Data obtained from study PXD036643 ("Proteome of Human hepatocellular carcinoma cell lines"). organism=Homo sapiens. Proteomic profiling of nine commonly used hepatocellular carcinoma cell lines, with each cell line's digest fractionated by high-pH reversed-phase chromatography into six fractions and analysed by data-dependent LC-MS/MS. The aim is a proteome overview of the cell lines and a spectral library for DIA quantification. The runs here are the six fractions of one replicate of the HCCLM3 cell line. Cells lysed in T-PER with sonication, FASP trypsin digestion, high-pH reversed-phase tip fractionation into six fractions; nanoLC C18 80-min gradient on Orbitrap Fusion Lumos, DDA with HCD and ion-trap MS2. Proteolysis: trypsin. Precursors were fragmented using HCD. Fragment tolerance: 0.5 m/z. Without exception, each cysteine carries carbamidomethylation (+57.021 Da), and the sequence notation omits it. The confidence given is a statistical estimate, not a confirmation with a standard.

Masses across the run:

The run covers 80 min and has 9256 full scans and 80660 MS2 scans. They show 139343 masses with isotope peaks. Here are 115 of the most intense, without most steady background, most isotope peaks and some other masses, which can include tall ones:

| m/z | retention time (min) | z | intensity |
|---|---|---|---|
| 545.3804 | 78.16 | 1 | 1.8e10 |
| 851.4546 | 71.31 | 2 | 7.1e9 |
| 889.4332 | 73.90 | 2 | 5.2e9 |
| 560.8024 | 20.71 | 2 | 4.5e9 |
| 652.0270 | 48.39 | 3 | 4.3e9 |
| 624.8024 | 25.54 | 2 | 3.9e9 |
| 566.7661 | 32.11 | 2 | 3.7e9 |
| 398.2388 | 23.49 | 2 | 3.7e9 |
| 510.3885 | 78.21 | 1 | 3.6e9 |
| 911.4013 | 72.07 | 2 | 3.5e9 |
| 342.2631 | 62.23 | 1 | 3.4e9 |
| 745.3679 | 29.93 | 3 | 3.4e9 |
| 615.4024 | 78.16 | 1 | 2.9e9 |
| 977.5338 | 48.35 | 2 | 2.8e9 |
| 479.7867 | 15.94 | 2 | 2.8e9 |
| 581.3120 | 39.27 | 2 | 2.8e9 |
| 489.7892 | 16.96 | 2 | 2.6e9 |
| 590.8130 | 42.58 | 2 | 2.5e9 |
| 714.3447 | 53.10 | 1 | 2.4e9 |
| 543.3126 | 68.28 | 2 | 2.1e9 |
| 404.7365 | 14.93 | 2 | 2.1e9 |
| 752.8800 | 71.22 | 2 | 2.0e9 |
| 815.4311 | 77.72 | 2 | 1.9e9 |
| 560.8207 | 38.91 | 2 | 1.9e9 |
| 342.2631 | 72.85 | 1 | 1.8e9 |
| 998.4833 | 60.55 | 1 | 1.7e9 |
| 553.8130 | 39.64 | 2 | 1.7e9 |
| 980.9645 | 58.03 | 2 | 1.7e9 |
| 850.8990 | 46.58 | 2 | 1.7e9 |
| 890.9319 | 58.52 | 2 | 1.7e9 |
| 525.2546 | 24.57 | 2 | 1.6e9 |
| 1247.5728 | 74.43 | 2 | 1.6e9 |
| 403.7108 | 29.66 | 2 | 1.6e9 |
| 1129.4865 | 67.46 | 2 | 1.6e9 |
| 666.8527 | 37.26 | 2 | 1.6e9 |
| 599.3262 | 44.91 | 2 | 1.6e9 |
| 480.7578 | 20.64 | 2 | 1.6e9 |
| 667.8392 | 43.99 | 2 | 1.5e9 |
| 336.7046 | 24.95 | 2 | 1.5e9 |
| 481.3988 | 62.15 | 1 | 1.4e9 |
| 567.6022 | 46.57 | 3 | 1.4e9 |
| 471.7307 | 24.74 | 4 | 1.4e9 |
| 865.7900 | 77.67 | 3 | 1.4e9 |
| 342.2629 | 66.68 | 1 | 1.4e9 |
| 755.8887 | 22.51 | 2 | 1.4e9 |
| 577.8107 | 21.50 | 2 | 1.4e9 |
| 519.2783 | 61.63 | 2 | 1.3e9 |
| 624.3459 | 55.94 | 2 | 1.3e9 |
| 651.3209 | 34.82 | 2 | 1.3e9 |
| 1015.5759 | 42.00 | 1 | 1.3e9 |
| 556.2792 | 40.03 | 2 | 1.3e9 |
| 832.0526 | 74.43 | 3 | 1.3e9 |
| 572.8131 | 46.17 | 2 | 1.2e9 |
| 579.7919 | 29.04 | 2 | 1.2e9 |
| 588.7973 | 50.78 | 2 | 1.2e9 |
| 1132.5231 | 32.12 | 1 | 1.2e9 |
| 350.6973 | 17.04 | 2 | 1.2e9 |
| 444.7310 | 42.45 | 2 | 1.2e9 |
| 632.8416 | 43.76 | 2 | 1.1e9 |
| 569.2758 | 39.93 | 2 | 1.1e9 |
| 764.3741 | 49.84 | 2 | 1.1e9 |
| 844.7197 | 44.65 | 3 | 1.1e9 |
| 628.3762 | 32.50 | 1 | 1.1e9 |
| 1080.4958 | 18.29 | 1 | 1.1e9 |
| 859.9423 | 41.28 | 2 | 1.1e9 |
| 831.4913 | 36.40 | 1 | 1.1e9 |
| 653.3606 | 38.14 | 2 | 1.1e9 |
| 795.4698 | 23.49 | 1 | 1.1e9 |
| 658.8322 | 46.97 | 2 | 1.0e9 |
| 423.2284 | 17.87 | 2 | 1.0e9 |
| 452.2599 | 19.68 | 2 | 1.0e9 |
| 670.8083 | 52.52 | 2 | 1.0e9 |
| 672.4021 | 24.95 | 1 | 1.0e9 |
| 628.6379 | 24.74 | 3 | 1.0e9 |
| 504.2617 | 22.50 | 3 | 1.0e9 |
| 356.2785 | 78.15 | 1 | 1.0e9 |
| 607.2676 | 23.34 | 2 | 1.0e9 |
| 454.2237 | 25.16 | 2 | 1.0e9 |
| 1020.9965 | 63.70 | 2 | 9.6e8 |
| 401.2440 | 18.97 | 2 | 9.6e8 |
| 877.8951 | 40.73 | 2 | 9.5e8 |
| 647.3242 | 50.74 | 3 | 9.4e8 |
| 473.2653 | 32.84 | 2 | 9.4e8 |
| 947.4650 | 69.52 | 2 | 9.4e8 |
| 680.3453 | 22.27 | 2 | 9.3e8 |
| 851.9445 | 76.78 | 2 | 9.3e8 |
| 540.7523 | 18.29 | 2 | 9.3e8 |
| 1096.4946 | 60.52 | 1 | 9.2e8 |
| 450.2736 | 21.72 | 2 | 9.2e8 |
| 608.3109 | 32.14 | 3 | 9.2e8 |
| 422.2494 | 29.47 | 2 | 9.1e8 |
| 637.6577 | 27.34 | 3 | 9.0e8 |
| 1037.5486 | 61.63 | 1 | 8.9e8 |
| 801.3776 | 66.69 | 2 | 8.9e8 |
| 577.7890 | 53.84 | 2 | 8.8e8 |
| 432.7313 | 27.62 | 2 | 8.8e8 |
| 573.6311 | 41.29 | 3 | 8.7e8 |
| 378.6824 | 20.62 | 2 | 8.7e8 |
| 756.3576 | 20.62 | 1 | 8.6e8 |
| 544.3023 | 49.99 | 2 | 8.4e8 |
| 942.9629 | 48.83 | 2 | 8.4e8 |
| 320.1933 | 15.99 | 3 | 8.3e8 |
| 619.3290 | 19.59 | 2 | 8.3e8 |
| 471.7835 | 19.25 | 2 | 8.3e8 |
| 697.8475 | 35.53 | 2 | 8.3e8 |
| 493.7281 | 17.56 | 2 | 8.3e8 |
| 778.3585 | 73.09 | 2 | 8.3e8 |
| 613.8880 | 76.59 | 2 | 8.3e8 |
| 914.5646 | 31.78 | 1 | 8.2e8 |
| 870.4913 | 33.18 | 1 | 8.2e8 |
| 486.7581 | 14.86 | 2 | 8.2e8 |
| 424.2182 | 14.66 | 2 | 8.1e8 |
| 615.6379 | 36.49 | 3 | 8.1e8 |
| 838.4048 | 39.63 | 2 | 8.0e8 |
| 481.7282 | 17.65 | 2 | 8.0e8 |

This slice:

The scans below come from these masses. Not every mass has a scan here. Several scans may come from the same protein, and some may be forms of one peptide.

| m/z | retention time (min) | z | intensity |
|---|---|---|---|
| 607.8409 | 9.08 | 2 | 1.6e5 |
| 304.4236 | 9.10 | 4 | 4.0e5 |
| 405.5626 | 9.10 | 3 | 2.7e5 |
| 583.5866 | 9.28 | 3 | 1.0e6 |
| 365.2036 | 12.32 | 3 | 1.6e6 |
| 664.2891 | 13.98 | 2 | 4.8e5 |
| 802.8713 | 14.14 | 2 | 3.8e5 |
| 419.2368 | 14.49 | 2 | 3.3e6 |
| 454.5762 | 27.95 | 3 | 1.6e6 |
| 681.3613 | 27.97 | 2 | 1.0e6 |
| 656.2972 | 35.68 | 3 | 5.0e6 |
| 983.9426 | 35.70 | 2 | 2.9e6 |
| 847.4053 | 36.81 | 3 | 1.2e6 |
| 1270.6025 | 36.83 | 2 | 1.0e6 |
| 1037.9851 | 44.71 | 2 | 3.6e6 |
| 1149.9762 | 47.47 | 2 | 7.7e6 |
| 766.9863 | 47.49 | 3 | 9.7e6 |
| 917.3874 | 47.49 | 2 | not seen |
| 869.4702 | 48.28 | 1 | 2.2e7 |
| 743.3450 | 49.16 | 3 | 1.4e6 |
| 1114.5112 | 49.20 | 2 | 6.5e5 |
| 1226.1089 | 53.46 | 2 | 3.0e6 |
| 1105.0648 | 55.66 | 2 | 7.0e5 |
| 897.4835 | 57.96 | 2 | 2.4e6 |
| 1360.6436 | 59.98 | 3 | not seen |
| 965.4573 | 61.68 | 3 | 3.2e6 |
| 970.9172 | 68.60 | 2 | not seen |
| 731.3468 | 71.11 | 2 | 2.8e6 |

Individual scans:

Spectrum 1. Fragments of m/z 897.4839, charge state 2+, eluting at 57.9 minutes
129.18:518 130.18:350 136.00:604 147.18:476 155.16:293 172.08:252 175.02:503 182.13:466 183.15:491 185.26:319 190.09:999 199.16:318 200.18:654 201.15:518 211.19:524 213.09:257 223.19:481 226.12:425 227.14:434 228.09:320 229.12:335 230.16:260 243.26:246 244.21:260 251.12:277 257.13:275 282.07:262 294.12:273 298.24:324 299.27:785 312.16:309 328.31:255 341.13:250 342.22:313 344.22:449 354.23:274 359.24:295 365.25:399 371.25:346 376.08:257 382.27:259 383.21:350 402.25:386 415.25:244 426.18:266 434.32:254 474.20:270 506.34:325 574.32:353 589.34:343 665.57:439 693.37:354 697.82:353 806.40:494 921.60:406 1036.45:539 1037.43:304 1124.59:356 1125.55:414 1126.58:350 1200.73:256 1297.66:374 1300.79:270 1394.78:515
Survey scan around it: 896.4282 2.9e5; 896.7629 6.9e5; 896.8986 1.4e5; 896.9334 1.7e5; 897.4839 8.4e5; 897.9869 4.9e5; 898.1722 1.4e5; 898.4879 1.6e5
Likeliest peptide: QAVTPPGLQEAIN(+0.98)DLVK 98%
From: Phosphoacetylglucosamine mutase (PGM3, O95394)
Annotation: y1 147.18; y3 359.24; y4 474.20; y5 589.34; y11 1200.73; y12 1297.66; y13 1394.78; b2 200.18; b3 299.27; y1-H2O 129.18; b2-H2O 182.13; b2-NH3 183.15; b3-NH3 282.07; b4-H2O 382.27; b4-NH3 383.21; a2 172.08

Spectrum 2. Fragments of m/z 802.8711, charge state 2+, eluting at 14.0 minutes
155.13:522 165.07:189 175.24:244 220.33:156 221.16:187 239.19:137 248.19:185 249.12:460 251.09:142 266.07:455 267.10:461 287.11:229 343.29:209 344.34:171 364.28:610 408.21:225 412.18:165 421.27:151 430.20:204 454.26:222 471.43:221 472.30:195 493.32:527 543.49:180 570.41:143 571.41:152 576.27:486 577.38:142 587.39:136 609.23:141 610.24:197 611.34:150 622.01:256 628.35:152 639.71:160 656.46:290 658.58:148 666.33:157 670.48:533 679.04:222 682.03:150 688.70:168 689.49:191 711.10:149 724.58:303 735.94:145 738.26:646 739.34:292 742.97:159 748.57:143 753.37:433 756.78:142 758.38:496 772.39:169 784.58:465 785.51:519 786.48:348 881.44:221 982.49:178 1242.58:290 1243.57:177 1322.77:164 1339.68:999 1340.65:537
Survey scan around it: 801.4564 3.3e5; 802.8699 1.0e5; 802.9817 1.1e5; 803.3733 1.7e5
Likeliest peptide: HQPPYTQPHCSPR 99%
From: Erbin (ERBIN, Q96RT1)
Annotation: y1 175.24; y5 656.46; y6 753.37; y7 881.44; y8 982.49; y10 1242.58; y10++ 622.01; y11 1339.68; y11++ 670.48; b2 266.07; b6 724.58; b2-H2O 248.19; b2-NH3 249.12; y10 13C 1243.57; y11 13C 1340.65

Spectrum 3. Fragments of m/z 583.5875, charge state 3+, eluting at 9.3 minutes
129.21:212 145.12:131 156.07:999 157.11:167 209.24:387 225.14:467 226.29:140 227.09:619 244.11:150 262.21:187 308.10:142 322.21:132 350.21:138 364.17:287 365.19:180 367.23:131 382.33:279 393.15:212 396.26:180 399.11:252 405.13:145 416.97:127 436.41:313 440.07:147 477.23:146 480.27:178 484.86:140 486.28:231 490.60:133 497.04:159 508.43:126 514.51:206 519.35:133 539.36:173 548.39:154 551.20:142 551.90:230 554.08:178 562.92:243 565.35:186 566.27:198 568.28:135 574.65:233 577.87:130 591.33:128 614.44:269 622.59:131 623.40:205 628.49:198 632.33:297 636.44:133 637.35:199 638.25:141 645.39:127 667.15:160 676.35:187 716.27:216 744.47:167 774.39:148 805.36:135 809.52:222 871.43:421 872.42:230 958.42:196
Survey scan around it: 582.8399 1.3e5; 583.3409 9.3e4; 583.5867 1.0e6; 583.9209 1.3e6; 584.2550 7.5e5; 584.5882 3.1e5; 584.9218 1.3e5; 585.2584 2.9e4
Likeliest peptide: TCHSPAHSPCHIHAH 99%
From: Thrombospondin-3 (THBS3, P49746)
Annotation: y1 156.07; y2 227.09; y3 364.17; y4 477.23; y5 614.44; y6 774.39; y7 871.43; y7++ 436.41; y8 958.42; y9++ 548.39; y11++ 632.33; y13++ 744.47; b3 399.11; b7++ 396.26; b10++ 568.28; y2-H2O 209.24; prec-H2O+++ 577.87; y7 13C 872.42

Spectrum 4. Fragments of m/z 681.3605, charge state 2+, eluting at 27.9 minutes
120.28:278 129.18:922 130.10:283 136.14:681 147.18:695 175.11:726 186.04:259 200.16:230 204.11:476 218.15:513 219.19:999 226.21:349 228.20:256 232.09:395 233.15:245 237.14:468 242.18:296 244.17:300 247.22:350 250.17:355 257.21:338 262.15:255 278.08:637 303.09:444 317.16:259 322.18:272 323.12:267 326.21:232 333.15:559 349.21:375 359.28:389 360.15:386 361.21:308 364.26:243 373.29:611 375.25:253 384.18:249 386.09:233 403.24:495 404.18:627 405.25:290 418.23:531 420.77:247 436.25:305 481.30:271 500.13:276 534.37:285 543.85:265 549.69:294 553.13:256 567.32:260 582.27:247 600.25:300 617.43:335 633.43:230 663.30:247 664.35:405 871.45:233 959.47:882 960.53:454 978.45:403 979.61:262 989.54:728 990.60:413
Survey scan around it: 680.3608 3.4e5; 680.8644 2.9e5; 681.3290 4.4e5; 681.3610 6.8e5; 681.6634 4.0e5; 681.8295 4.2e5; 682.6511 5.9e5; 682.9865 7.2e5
Likeliest peptide: FVRPSGTEDVVR 99%
From: Phosphoacetylglucosamine mutase (PGM3, O95394)
Annotation: y1 175.11; y3 373.29; y5 617.43; y9 959.47; b2 247.22; b3 403.24; b9 989.54; a2 219.19; a3 375.25; y9 13C 960.53; b9 13C 990.60

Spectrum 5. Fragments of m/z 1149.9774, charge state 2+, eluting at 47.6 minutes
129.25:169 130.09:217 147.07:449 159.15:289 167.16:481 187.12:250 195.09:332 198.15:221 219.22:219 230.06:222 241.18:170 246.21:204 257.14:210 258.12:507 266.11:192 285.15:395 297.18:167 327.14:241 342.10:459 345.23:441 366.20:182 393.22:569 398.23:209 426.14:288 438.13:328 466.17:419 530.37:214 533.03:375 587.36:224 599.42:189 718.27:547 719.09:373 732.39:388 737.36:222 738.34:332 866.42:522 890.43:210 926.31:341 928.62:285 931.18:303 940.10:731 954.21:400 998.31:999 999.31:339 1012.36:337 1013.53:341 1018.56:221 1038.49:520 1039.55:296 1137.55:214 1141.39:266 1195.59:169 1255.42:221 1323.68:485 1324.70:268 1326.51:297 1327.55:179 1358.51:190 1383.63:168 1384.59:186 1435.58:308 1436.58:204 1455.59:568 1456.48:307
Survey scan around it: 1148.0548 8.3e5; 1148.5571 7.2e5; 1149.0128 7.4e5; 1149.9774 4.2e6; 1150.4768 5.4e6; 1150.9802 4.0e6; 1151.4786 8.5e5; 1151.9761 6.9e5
Likeliest peptide: no reliable match

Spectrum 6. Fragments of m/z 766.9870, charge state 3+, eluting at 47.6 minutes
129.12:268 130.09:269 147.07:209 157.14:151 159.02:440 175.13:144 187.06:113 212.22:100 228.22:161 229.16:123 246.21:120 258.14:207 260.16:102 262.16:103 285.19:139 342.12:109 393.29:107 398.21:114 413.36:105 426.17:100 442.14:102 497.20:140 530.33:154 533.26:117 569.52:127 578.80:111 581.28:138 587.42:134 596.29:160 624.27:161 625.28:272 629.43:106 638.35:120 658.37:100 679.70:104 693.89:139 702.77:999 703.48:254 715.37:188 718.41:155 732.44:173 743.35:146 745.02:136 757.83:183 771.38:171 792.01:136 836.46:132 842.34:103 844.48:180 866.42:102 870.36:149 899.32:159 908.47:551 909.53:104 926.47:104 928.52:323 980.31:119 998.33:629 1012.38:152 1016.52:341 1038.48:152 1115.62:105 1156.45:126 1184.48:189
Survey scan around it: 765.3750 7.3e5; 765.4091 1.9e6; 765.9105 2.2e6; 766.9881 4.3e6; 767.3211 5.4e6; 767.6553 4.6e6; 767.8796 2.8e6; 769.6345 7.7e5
Likeliest peptide: VGTGEPCCDWVGDEGAGHFVK, carrying a sodium ion in place of a proton (+21.982 Da) at an undetermined site 90%
From: 6-phosphogluconate dehydrogenase, decarboxylating (PGD, P52209)
Annotation: y1 147.07; y2 246.21; y3 393.29; y4 530.33; y5 587.42; y6 658.37; y7 715.37; y8 844.48; y10 1016.52; y11 1115.62; b2 157.14; b3 258.14; b9 998.33; b10 1184.48; y1-NH3 130.09; y2-H2O 228.22; y16-H2O++ 908.47; b9-H2O 980.31; a2 or y1-H2O 129.12; immonium W 159.02

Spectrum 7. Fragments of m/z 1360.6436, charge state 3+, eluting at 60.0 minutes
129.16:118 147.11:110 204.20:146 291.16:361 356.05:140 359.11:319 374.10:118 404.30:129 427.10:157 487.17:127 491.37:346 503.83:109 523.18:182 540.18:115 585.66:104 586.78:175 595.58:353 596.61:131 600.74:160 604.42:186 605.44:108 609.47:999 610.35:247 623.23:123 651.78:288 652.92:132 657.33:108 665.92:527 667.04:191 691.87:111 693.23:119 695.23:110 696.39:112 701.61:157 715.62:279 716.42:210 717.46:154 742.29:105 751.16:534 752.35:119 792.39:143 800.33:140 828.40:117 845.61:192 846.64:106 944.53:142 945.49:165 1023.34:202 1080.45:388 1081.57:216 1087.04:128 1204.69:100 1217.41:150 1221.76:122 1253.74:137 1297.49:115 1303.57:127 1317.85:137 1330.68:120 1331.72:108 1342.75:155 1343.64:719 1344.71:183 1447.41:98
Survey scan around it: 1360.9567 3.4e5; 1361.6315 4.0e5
Likeliest peptide: CGSGPVHISGQHLVAVEEDAESEDEEEEDVKLLSISGK selected as M+1 90%
From: Nucleophosmin (NPM1, P06748)
Annotation: y1 147.11; y2 204.20; y3 291.16; y4 404.30; y5 491.37; y6 604.42; y7 717.46; y7++ 359.11; y8 845.61; y9 944.53; y12 1317.85; b7 695.23; b11 1080.45; b12++ 609.47; b13 1330.68; b13++ 665.92; b14++ 715.62; b15++ 751.16; b21++ 1087.04; y1-H2O 129.16; y8 13C 846.64; b11 13C 1081.57; b13 13C 1331.72

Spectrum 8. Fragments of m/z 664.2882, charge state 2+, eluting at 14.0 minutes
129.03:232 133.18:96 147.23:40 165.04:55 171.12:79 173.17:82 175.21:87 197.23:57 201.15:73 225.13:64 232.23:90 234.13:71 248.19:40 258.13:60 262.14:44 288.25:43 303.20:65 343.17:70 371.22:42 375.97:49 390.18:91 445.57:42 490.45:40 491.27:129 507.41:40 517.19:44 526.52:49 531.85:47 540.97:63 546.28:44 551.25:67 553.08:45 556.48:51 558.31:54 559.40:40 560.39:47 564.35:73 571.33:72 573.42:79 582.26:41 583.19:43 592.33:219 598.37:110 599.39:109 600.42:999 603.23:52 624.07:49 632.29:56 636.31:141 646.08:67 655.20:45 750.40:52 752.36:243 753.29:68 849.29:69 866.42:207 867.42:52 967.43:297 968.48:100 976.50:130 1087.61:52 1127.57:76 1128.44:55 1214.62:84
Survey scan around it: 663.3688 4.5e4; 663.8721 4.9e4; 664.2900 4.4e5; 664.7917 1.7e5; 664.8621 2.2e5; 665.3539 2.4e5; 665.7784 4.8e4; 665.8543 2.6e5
Likeliest peptide: LSCTNCTTSAGR 99%
From: E3 ubiquitin-protein ligase MARCHF7 (MARCHF7, Q9H992)
Annotation: y1 175.21; y2 232.23; y3 303.20; y4 390.18; y5 491.27; y6 592.33; y7 752.36; y8 866.42; y9 967.43; y10 1127.57; y10++ 564.35; y11 1214.62; b2 201.15; y8-NH3 849.29; b3-H2O 343.17; b5-H2O 558.31; a2 173.17; y7 13C 753.29; y8 13C 867.42; y9 13C 968.48; y10 13C 1128.44

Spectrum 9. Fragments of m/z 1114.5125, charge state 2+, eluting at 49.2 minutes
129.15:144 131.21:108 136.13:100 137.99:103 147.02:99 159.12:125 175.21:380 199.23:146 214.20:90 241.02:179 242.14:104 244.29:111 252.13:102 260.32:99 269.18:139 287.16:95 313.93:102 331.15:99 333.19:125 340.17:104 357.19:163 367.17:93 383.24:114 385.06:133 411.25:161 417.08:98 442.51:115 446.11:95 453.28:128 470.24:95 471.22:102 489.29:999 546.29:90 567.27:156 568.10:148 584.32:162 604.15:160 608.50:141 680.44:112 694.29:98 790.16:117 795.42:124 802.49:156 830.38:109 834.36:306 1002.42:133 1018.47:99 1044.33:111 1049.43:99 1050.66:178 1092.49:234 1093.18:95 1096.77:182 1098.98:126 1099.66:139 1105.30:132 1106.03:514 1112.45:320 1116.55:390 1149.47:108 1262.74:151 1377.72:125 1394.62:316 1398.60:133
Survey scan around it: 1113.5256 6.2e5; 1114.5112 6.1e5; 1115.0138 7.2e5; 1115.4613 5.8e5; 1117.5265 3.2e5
Likeliest peptide: REALNVFGNDYDTEDGTGVR 99%
From: UDP-glucose 4-epimerase (GALE, Q14376)
Annotation: y1 175.21; y3 331.15; y5 489.29; y8 834.36; y10 1112.45; y13 1398.60; b3 357.19; b4 470.24; b5 584.32; b7 830.38; b10 1116.55; b12 1394.62; y5-H2O 471.22; b2-NH3 269.18; b3-NH3 340.17; b4-NH3 453.28; b5-NH3 567.27; a1 129.15; a7 802.49; immonium Y 136.13

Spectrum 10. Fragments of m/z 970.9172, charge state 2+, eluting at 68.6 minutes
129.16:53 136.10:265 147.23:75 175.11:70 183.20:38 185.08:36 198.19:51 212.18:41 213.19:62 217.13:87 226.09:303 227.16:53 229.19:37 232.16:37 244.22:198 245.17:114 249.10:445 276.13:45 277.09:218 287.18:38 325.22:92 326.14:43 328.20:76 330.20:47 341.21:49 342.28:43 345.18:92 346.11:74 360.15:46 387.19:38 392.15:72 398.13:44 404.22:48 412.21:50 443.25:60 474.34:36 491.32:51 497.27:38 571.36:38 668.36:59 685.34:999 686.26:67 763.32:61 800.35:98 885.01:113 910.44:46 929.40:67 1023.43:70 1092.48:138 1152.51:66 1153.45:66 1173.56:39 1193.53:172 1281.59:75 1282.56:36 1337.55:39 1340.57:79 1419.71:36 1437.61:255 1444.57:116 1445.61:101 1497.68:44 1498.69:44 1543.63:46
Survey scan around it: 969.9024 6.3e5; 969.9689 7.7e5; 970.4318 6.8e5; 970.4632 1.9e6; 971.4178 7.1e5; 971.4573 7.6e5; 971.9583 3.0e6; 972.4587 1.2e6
Likeliest peptide: unknown

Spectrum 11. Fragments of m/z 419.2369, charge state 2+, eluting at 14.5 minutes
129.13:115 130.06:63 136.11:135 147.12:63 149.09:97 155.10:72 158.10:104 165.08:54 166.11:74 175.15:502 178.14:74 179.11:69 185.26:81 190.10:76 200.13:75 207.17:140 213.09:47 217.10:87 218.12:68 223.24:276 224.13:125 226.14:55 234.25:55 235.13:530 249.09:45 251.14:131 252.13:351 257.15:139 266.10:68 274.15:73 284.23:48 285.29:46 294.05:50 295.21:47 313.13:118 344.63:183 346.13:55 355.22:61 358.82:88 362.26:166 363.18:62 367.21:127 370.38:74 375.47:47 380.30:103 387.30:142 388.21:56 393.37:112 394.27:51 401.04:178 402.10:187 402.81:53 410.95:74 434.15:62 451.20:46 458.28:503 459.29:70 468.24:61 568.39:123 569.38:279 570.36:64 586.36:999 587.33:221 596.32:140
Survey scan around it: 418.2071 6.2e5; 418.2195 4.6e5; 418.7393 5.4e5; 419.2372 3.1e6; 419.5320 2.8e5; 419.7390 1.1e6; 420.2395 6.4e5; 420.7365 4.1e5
Likeliest peptide: HNLAQVR 90%
From: Obscurin (OBSCN, Q5VST9)
Annotation: y1 175.15; y2 274.15; y3 402.10; y5 586.36; b2 252.13; y1-NH3 158.10; y2-NH3 257.15; y5-NH3 569.38; b2-NH3 235.13; y5-NH3 13C 570.36; y5 13C 587.33

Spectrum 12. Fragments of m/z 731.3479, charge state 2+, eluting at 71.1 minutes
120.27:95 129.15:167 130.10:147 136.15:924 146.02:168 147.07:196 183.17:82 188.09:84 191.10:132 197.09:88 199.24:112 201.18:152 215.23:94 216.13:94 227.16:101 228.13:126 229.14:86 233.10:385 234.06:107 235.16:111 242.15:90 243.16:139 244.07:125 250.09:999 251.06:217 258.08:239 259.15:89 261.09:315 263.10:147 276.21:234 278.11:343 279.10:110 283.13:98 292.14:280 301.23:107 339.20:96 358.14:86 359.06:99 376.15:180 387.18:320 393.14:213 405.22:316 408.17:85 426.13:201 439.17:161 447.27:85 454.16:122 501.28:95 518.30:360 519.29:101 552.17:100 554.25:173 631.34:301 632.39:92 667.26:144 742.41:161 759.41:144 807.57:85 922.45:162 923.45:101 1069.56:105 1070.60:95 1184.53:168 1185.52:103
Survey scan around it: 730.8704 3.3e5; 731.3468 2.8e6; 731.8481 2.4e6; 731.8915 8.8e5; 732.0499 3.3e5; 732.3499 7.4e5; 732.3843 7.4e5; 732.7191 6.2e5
Likeliest peptide: NYDFYQLLEEK 99%
From: Nonsense-mediated mRNA decay factor SMG8 (SMG8, Q8ND04)
Annotation: y1 147.07; y2 276.21; y3 405.22; y4 518.30; y5 631.34; y6 759.41; y7 922.45; y8 1069.56; y9 1184.53; b2 278.11; b3 393.14; y1-H2O 129.15; y3-H2O 387.18; y4-NH3 501.28; y6-NH3 742.41; b2-NH3 261.09; b3-NH3 376.15; a2 250.09; immonium Y 136.15; y4 13C 519.29; y5 13C 632.39; y7 13C 923.45; y9 13C 1185.52

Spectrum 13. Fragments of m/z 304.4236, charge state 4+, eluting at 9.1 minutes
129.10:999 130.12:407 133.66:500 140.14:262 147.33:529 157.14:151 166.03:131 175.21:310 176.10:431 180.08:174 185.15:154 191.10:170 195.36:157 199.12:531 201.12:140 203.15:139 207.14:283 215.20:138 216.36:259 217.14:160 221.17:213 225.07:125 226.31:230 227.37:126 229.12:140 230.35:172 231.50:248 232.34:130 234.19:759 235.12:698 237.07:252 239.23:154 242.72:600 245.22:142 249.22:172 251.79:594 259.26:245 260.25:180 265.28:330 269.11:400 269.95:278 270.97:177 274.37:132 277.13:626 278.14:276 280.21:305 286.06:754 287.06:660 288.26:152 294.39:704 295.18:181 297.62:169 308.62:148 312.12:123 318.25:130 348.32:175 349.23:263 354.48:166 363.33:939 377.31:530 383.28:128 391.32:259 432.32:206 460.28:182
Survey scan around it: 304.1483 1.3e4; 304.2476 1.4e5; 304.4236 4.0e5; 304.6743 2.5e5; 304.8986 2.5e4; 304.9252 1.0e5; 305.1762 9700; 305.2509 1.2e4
Likeliest peptide: HRPKPHLDSK 99%
From: Spermatogenesis-associated protein 20 (SPATA20, Q8TB22)
Annotation: y1 147.33; y2 234.19; y3 349.23; b2 294.39; b3 391.32; b6++ 377.31; a3 363.33

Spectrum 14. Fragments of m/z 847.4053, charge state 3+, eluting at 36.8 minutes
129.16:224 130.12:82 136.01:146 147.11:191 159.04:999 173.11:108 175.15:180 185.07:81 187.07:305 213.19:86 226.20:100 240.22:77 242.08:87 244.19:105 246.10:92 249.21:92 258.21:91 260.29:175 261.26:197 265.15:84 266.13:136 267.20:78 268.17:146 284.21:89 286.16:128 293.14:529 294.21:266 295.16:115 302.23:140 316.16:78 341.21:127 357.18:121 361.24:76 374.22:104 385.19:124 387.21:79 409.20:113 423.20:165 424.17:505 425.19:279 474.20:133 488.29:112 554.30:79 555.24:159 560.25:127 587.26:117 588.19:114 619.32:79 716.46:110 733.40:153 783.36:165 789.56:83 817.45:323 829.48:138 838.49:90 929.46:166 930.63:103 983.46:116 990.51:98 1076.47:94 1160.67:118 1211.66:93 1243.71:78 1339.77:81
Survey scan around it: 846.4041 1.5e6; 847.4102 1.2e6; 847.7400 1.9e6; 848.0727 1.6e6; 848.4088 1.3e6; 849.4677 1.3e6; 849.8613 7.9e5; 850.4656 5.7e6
Likeliest peptide: SVDSTATADDTHKLDHINMNLNK 99%
From: Erbin (ERBIN, Q96RT1)
Annotation: y1 147.11; y2 261.26; y3 374.22; y4 488.29; y5 619.32; y7++ 424.17; y8 983.46; y10 1211.66; y11 1339.77; y13++ 789.56; y17++ 990.51; y19++ 1076.47; b2 187.07; b3 302.23; y1-H2O 129.16; y2-NH3 244.19; y7-NH3 829.48; b3-H2O 284.21; a2 159.04; a4 361.24; y6 or b8 733.40

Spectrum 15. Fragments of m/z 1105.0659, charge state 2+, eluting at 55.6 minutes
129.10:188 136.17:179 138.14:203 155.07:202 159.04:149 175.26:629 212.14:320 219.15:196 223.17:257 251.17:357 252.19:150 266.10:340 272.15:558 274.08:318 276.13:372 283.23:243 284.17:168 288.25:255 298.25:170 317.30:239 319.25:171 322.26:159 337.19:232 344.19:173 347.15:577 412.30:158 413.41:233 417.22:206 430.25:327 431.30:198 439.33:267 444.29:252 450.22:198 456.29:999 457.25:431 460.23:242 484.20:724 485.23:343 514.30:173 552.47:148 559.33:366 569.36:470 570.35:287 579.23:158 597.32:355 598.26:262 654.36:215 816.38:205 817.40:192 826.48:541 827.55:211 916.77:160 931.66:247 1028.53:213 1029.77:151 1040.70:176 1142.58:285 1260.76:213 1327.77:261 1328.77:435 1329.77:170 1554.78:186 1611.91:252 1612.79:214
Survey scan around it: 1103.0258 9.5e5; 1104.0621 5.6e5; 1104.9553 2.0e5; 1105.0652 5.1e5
Likeliest peptide: no confident match

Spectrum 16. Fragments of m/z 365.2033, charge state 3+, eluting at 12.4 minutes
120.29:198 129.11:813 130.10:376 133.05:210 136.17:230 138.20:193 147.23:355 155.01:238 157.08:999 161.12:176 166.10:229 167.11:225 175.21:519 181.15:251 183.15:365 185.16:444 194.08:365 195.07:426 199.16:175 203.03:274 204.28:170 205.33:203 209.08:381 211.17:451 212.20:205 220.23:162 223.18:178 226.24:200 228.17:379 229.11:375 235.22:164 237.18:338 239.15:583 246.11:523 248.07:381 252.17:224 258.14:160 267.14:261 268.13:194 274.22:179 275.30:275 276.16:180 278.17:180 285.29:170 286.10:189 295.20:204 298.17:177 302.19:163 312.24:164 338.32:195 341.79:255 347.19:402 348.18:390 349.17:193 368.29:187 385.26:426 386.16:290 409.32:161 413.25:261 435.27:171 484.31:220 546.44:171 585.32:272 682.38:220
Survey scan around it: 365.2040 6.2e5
Likeliest peptide: VQPSPTVHTK 90%
From: Mitotic checkpoint serine/threonine-protein kinase BUB1 (BUB1, O43683)
Annotation: y1 147.23; y2 248.07; y3 385.26; y4 484.31; y5 585.32; y6 682.38; y6++ 341.79; b2 228.17; y1-H2O 129.11; b2-NH3 211.17; b5-H2O++ 246.11

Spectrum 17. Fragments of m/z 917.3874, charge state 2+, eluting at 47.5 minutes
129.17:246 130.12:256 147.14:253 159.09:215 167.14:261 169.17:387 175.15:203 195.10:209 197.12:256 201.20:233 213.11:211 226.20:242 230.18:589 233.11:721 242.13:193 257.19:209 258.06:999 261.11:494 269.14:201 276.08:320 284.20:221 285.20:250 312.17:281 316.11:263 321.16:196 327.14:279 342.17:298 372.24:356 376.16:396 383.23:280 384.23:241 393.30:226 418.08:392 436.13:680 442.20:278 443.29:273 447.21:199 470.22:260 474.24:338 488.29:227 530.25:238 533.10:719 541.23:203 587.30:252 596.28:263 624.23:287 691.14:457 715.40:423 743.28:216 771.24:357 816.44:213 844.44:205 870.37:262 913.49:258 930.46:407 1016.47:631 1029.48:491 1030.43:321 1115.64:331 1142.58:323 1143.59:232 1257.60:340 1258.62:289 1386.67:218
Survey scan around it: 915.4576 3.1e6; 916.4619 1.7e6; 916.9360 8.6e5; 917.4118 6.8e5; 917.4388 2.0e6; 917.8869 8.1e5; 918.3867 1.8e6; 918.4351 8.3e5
Relative to scan 6, the neutral mass is about 465.18 Da lighter. Recurring here: that scan's y1, y3, y4, y5, y7, y8, y10 and y11. Moved by the same mass: that scan's b9 to 533.10 (b4 here).
Likeliest peptide: PCCDWVGDEGAGHFVK 99%
From: 6-phosphogluconate dehydrogenase, decarboxylating (PGD, P52209)
Annotation: y1 147.14; y3 393.30; y4 530.25; y5 587.30; y7 715.40; y8 844.44; y10 1016.47; y11 1115.64; b2 258.06; b3 418.08; b4 533.10; y1-H2O 129.17; y1-NH3 130.12; y3-NH3 376.16; a2 230.18; immonium W 159.09

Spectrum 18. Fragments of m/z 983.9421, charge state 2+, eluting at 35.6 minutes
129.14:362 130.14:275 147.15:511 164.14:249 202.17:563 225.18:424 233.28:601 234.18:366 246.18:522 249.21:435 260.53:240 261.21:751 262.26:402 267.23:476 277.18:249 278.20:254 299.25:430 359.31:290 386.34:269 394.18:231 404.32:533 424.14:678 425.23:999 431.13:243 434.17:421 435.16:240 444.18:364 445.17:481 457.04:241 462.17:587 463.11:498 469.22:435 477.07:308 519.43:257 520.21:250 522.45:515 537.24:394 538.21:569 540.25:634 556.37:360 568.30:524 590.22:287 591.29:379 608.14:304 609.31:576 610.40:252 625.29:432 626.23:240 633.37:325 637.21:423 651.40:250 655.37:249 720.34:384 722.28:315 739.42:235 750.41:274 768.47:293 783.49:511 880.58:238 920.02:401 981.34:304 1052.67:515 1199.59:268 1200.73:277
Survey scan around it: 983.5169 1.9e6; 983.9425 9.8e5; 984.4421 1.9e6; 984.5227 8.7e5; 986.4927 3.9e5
Likeliest peptide: VSDEHSLFATCSNDGTVK 99%
From: Phosphoinositide 3-kinase regulatory subunit 4 (PIK3R4, Q99570)
Annotation: y1 147.15; y2 246.18; y4 404.32; y5 519.43; y6 633.37; y7 720.34; y8 880.58; y9 981.34; y10 1052.67; y11 1199.59; b4 431.13; b5 568.30; b6 655.37; b7 768.47; y1-H2O 129.14; y4-H2O 386.34; b7-H2O 750.41; a5 540.25

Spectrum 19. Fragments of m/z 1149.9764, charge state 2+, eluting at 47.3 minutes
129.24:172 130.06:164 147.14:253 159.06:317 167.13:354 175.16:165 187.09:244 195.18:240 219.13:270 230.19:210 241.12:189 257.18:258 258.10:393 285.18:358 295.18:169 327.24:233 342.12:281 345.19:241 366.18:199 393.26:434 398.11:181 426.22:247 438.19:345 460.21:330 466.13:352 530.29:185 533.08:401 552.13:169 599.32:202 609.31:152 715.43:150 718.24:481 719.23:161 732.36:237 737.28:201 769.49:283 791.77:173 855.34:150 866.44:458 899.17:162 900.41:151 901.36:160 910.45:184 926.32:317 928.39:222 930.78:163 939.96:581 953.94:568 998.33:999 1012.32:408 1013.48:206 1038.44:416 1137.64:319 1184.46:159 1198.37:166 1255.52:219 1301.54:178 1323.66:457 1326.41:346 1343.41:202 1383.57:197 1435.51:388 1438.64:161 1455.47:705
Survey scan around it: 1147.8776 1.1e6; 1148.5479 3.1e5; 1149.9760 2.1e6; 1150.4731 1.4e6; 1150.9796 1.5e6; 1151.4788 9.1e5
Same neutral mass as scan 6, at another charge and at about the same time. A modification may sit on another residue here, which would move the fragments between the two sites. Shared peaks include that scan's b3, b9, b10, y1, y3, y4 and y7.
Likeliest peptide: VGTGEPCCDWVGDEGAGHFVK, carrying a sodium ion in place of a proton (+21.982 Da) at an undetermined site 90%
From: 6-phosphogluconate dehydrogenase, decarboxylating (PGD, P52209)
Annotation: y1 147.14; y3 393.26; y4 530.29; y7 715.43; y12 1301.54; y13 1438.64; y16++ 928.39; b3 258.10; b9 998.33; b10 1184.46; b13 1455.47; b18++ 953.94; b5-H2O 426.22; a3 230.19; a2 or y1-H2O 129.24; immonium W 159.06

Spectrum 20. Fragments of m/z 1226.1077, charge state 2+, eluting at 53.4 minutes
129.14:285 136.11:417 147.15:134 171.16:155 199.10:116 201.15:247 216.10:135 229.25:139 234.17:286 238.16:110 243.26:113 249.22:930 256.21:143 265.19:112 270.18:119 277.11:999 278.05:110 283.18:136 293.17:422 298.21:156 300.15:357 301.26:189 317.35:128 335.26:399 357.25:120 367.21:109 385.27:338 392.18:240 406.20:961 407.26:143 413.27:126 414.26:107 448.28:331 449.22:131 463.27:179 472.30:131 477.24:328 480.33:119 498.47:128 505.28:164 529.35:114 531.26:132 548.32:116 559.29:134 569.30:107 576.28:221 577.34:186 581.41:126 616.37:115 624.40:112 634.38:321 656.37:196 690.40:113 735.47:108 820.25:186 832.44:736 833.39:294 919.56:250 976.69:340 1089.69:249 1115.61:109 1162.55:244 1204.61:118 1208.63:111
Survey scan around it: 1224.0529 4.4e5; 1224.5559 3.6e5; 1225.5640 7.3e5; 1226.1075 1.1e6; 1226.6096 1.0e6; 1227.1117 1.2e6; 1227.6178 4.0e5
Likeliest peptide: LYEVAIDGKEEDLGSPTGELTSK 99%
From: Nonsense-mediated mRNA decay factor SMG8 (SMG8, Q8ND04)
Annotation: y1 147.15; y2 234.17; y3 335.26; y4 448.28; y5 577.34; y6 634.38; y7 735.47; y8 832.44; y9 919.56; y10 976.69; y11 1089.69; y12 1204.61; b2 277.11; b3 406.20; b4 505.28; b5 576.28; y1-H2O 129.14; y6-H2O 616.37; a2 249.22; a4 477.24; a5 548.32; y5-H2O or b5-NH3 559.29; immonium Y 136.11; b3 13C 407.26; y4 13C 449.22; y8 13C 833.39

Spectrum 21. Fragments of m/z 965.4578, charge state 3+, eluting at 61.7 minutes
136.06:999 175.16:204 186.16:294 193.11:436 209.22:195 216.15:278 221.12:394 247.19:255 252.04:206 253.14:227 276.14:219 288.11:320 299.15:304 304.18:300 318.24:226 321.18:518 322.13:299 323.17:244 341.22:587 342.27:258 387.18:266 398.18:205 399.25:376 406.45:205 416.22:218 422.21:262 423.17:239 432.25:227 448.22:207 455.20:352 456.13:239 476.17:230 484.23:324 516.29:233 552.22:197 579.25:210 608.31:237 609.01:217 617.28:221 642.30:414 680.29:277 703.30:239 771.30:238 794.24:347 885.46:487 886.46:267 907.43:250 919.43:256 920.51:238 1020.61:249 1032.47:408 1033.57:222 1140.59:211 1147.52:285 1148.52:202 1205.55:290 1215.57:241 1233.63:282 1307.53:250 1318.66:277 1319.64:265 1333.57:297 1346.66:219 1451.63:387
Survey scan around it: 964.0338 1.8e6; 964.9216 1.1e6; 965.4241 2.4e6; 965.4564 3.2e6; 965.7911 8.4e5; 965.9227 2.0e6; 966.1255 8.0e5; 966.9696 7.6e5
Likeliest peptide: IRQEDENFNSLLQN(+0.98)GDILNSSTEEK 90%
From: Erbin (ERBIN, Q96RT1)
Annotation: y2 276.14; y6 680.29; y7 794.24; y8 907.43; y9 1020.61; y12 1307.53; b2++ 136.06; b3 398.18; b5 642.30; b6 771.30; b7 885.46; b8 1032.47; b10 1233.63; b10++ 617.28; b11 1346.66; y3-H2O 387.18; b2-NH3 253.14; b10-H2O 1215.57; a10 1205.55; a11 1318.66; b7 13C 886.46; b8 13C 1033.57

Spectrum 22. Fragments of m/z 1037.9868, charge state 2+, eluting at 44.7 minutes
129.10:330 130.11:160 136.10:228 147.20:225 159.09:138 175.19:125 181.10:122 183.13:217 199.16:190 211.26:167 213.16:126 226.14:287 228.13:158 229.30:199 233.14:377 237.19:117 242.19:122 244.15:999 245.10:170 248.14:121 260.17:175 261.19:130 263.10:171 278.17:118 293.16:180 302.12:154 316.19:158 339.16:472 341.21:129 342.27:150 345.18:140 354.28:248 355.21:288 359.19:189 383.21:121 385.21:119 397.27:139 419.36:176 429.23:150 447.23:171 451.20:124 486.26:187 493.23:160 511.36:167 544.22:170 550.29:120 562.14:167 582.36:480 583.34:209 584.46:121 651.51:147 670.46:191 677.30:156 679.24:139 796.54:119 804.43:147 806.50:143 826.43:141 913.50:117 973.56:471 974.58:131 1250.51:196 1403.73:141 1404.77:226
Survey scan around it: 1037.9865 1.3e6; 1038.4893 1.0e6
Likeliest peptide: ENPYGEDDNKSPFPLQPK 90%
From: Integrator complex subunit 14 (INTS14, Q96SY0)
Annotation: y1 147.20; y5 582.36; y7 826.43; y8 913.50; y17++ 973.56; b3 341.21; y1-H2O 129.10; y3-H2O 354.28; y3-NH3 355.21; b4-H2O 486.26; b5-NH3 544.22; b2-H2O or y2-H2O 226.14; y2 or b2 244.15; immonium Y 136.10; y5 13C 583.34

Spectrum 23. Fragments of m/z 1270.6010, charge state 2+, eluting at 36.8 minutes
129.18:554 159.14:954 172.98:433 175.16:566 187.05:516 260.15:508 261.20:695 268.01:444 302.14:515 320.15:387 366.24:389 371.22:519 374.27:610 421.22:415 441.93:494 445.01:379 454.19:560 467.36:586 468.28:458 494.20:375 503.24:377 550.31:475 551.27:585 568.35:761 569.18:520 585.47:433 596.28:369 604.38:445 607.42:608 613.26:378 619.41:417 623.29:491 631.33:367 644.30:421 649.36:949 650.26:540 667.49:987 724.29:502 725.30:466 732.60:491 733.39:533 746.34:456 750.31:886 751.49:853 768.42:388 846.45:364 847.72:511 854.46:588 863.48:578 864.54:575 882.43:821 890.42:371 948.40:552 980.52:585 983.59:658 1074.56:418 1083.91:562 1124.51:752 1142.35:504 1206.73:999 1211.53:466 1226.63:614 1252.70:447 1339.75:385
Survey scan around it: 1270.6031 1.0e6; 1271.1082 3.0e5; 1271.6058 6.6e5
The same neutral mass as scan 14, at another charge and at about the same time. The peaks in common include that scan's b2, b3, y2, y3, y5, y8, y10 and y11.
Likeliest peptide: SVDSTATADDTHKLDHINMNLNK 99%
From: Erbin (ERBIN, Q96RT1)
Annotation: y2 261.20; y3 374.27; y5 619.41; y7 846.45; y8 983.59; y10 1211.53; y11 1339.75; b2 187.05; b3 302.14; y1-H2O 129.18; b4-H2O 371.22; b7-H2O 644.30; a2 159.14; y6 or b8 733.39

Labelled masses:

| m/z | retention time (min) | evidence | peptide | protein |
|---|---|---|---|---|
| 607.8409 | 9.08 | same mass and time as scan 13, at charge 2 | HRPKPHLDSK | SPATA20 |
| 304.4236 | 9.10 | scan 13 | HRPKPHLDSK | SPATA20 |
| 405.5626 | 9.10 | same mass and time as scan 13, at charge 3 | HRPKPHLDSK | SPATA20 |
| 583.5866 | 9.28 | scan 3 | TCHSPAHSPCHIHAH | THBS3 |
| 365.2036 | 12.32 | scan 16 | VQPSPTVHTK | BUB1 |
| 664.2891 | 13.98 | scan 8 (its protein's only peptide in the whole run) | LSCTNCTTSAGR | MARCHF7 (rests on one peptide) |
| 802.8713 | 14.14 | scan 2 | HQPPYTQPHCSPR | ERBIN |
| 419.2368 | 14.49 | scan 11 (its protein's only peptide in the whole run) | HNLAQVR | OBSCN (rests on one peptide) |
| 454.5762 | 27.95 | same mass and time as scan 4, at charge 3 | FVRPSGTEDVVR | PGM3 |
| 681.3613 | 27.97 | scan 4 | FVRPSGTEDVVR | PGM3 |
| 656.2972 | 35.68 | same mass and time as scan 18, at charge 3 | VSDEHSLFATCSNDGTVK | PIK3R4 |
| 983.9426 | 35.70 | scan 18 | VSDEHSLFATCSNDGTVK | PIK3R4 |
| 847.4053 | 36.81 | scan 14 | SVDSTATADDTHKLDHINMNLNK | ERBIN |
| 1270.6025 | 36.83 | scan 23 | SVDSTATADDTHKLDHINMNLNK | ERBIN |
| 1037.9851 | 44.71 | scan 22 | ENPYGEDDNKSPFPLQPK | INTS14 |
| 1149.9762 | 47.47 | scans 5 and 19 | VGTGEPCCDWVGDEGAGHFVK and a sodium ion in place of a proton (+21.982 Da), position not fixed by the fragments | PGD |
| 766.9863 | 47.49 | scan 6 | VGTGEPCCDWVGDEGAGHFVK with a sodium ion in place of a proton (+21.982 Da); the site is not settled | PGD |
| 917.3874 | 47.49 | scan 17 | PCCDWVGDEGAGHFVK | PGD |
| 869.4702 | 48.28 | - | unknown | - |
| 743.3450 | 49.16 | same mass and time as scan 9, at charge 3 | REALNVFGNDYDTEDGTGVR | GALE |
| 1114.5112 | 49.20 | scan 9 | REALNVFGNDYDTEDGTGVR | GALE |
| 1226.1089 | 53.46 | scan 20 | LYEVAIDGKEEDLGSPTGELTSK | SMG8 |
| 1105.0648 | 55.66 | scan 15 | unknown | - |
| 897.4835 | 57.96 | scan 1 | QAVTPPGLQEAIN(+0.98)DLVK | PGM3 |
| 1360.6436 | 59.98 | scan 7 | CGSGPVHISGQHLVAVEEDAESEDEEEEDVKLLSISGK selected as M+1 | NPM1 |
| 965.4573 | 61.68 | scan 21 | IRQEDENFNSLLQN(+0.98)GDILNSSTEEK | ERBIN |
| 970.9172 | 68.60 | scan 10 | unknown | - |
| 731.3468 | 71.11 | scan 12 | NYDFYQLLEEK | SMG8 |

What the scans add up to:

- Scans 1 and 4: 2 peptides of Phosphoacetylglucosamine mutase (PGM3, O95394). These scans cover residues 470-486 and 494-505 of its 542 residues.
- Scans 2, 14, 21 and 23: 3 peptides of Erbin (ERBIN, Q96RT1). These scans cover residues 695-719, 747-769 and 1300-1312 of its 1412 residues.
- Scans 6, 17 and 19: 2 peptides of 6-phosphogluconate dehydrogenase, decarboxylating (PGD, P52209). These scans cover residues 164-184 of its 483 residues.
- Scans 12 and 20: 2 peptides of Nonsense-mediated mRNA decay factor SMG8 (SMG8, Q8ND04). These scans cover residues 455-477 and 630-640 of its 991 residues.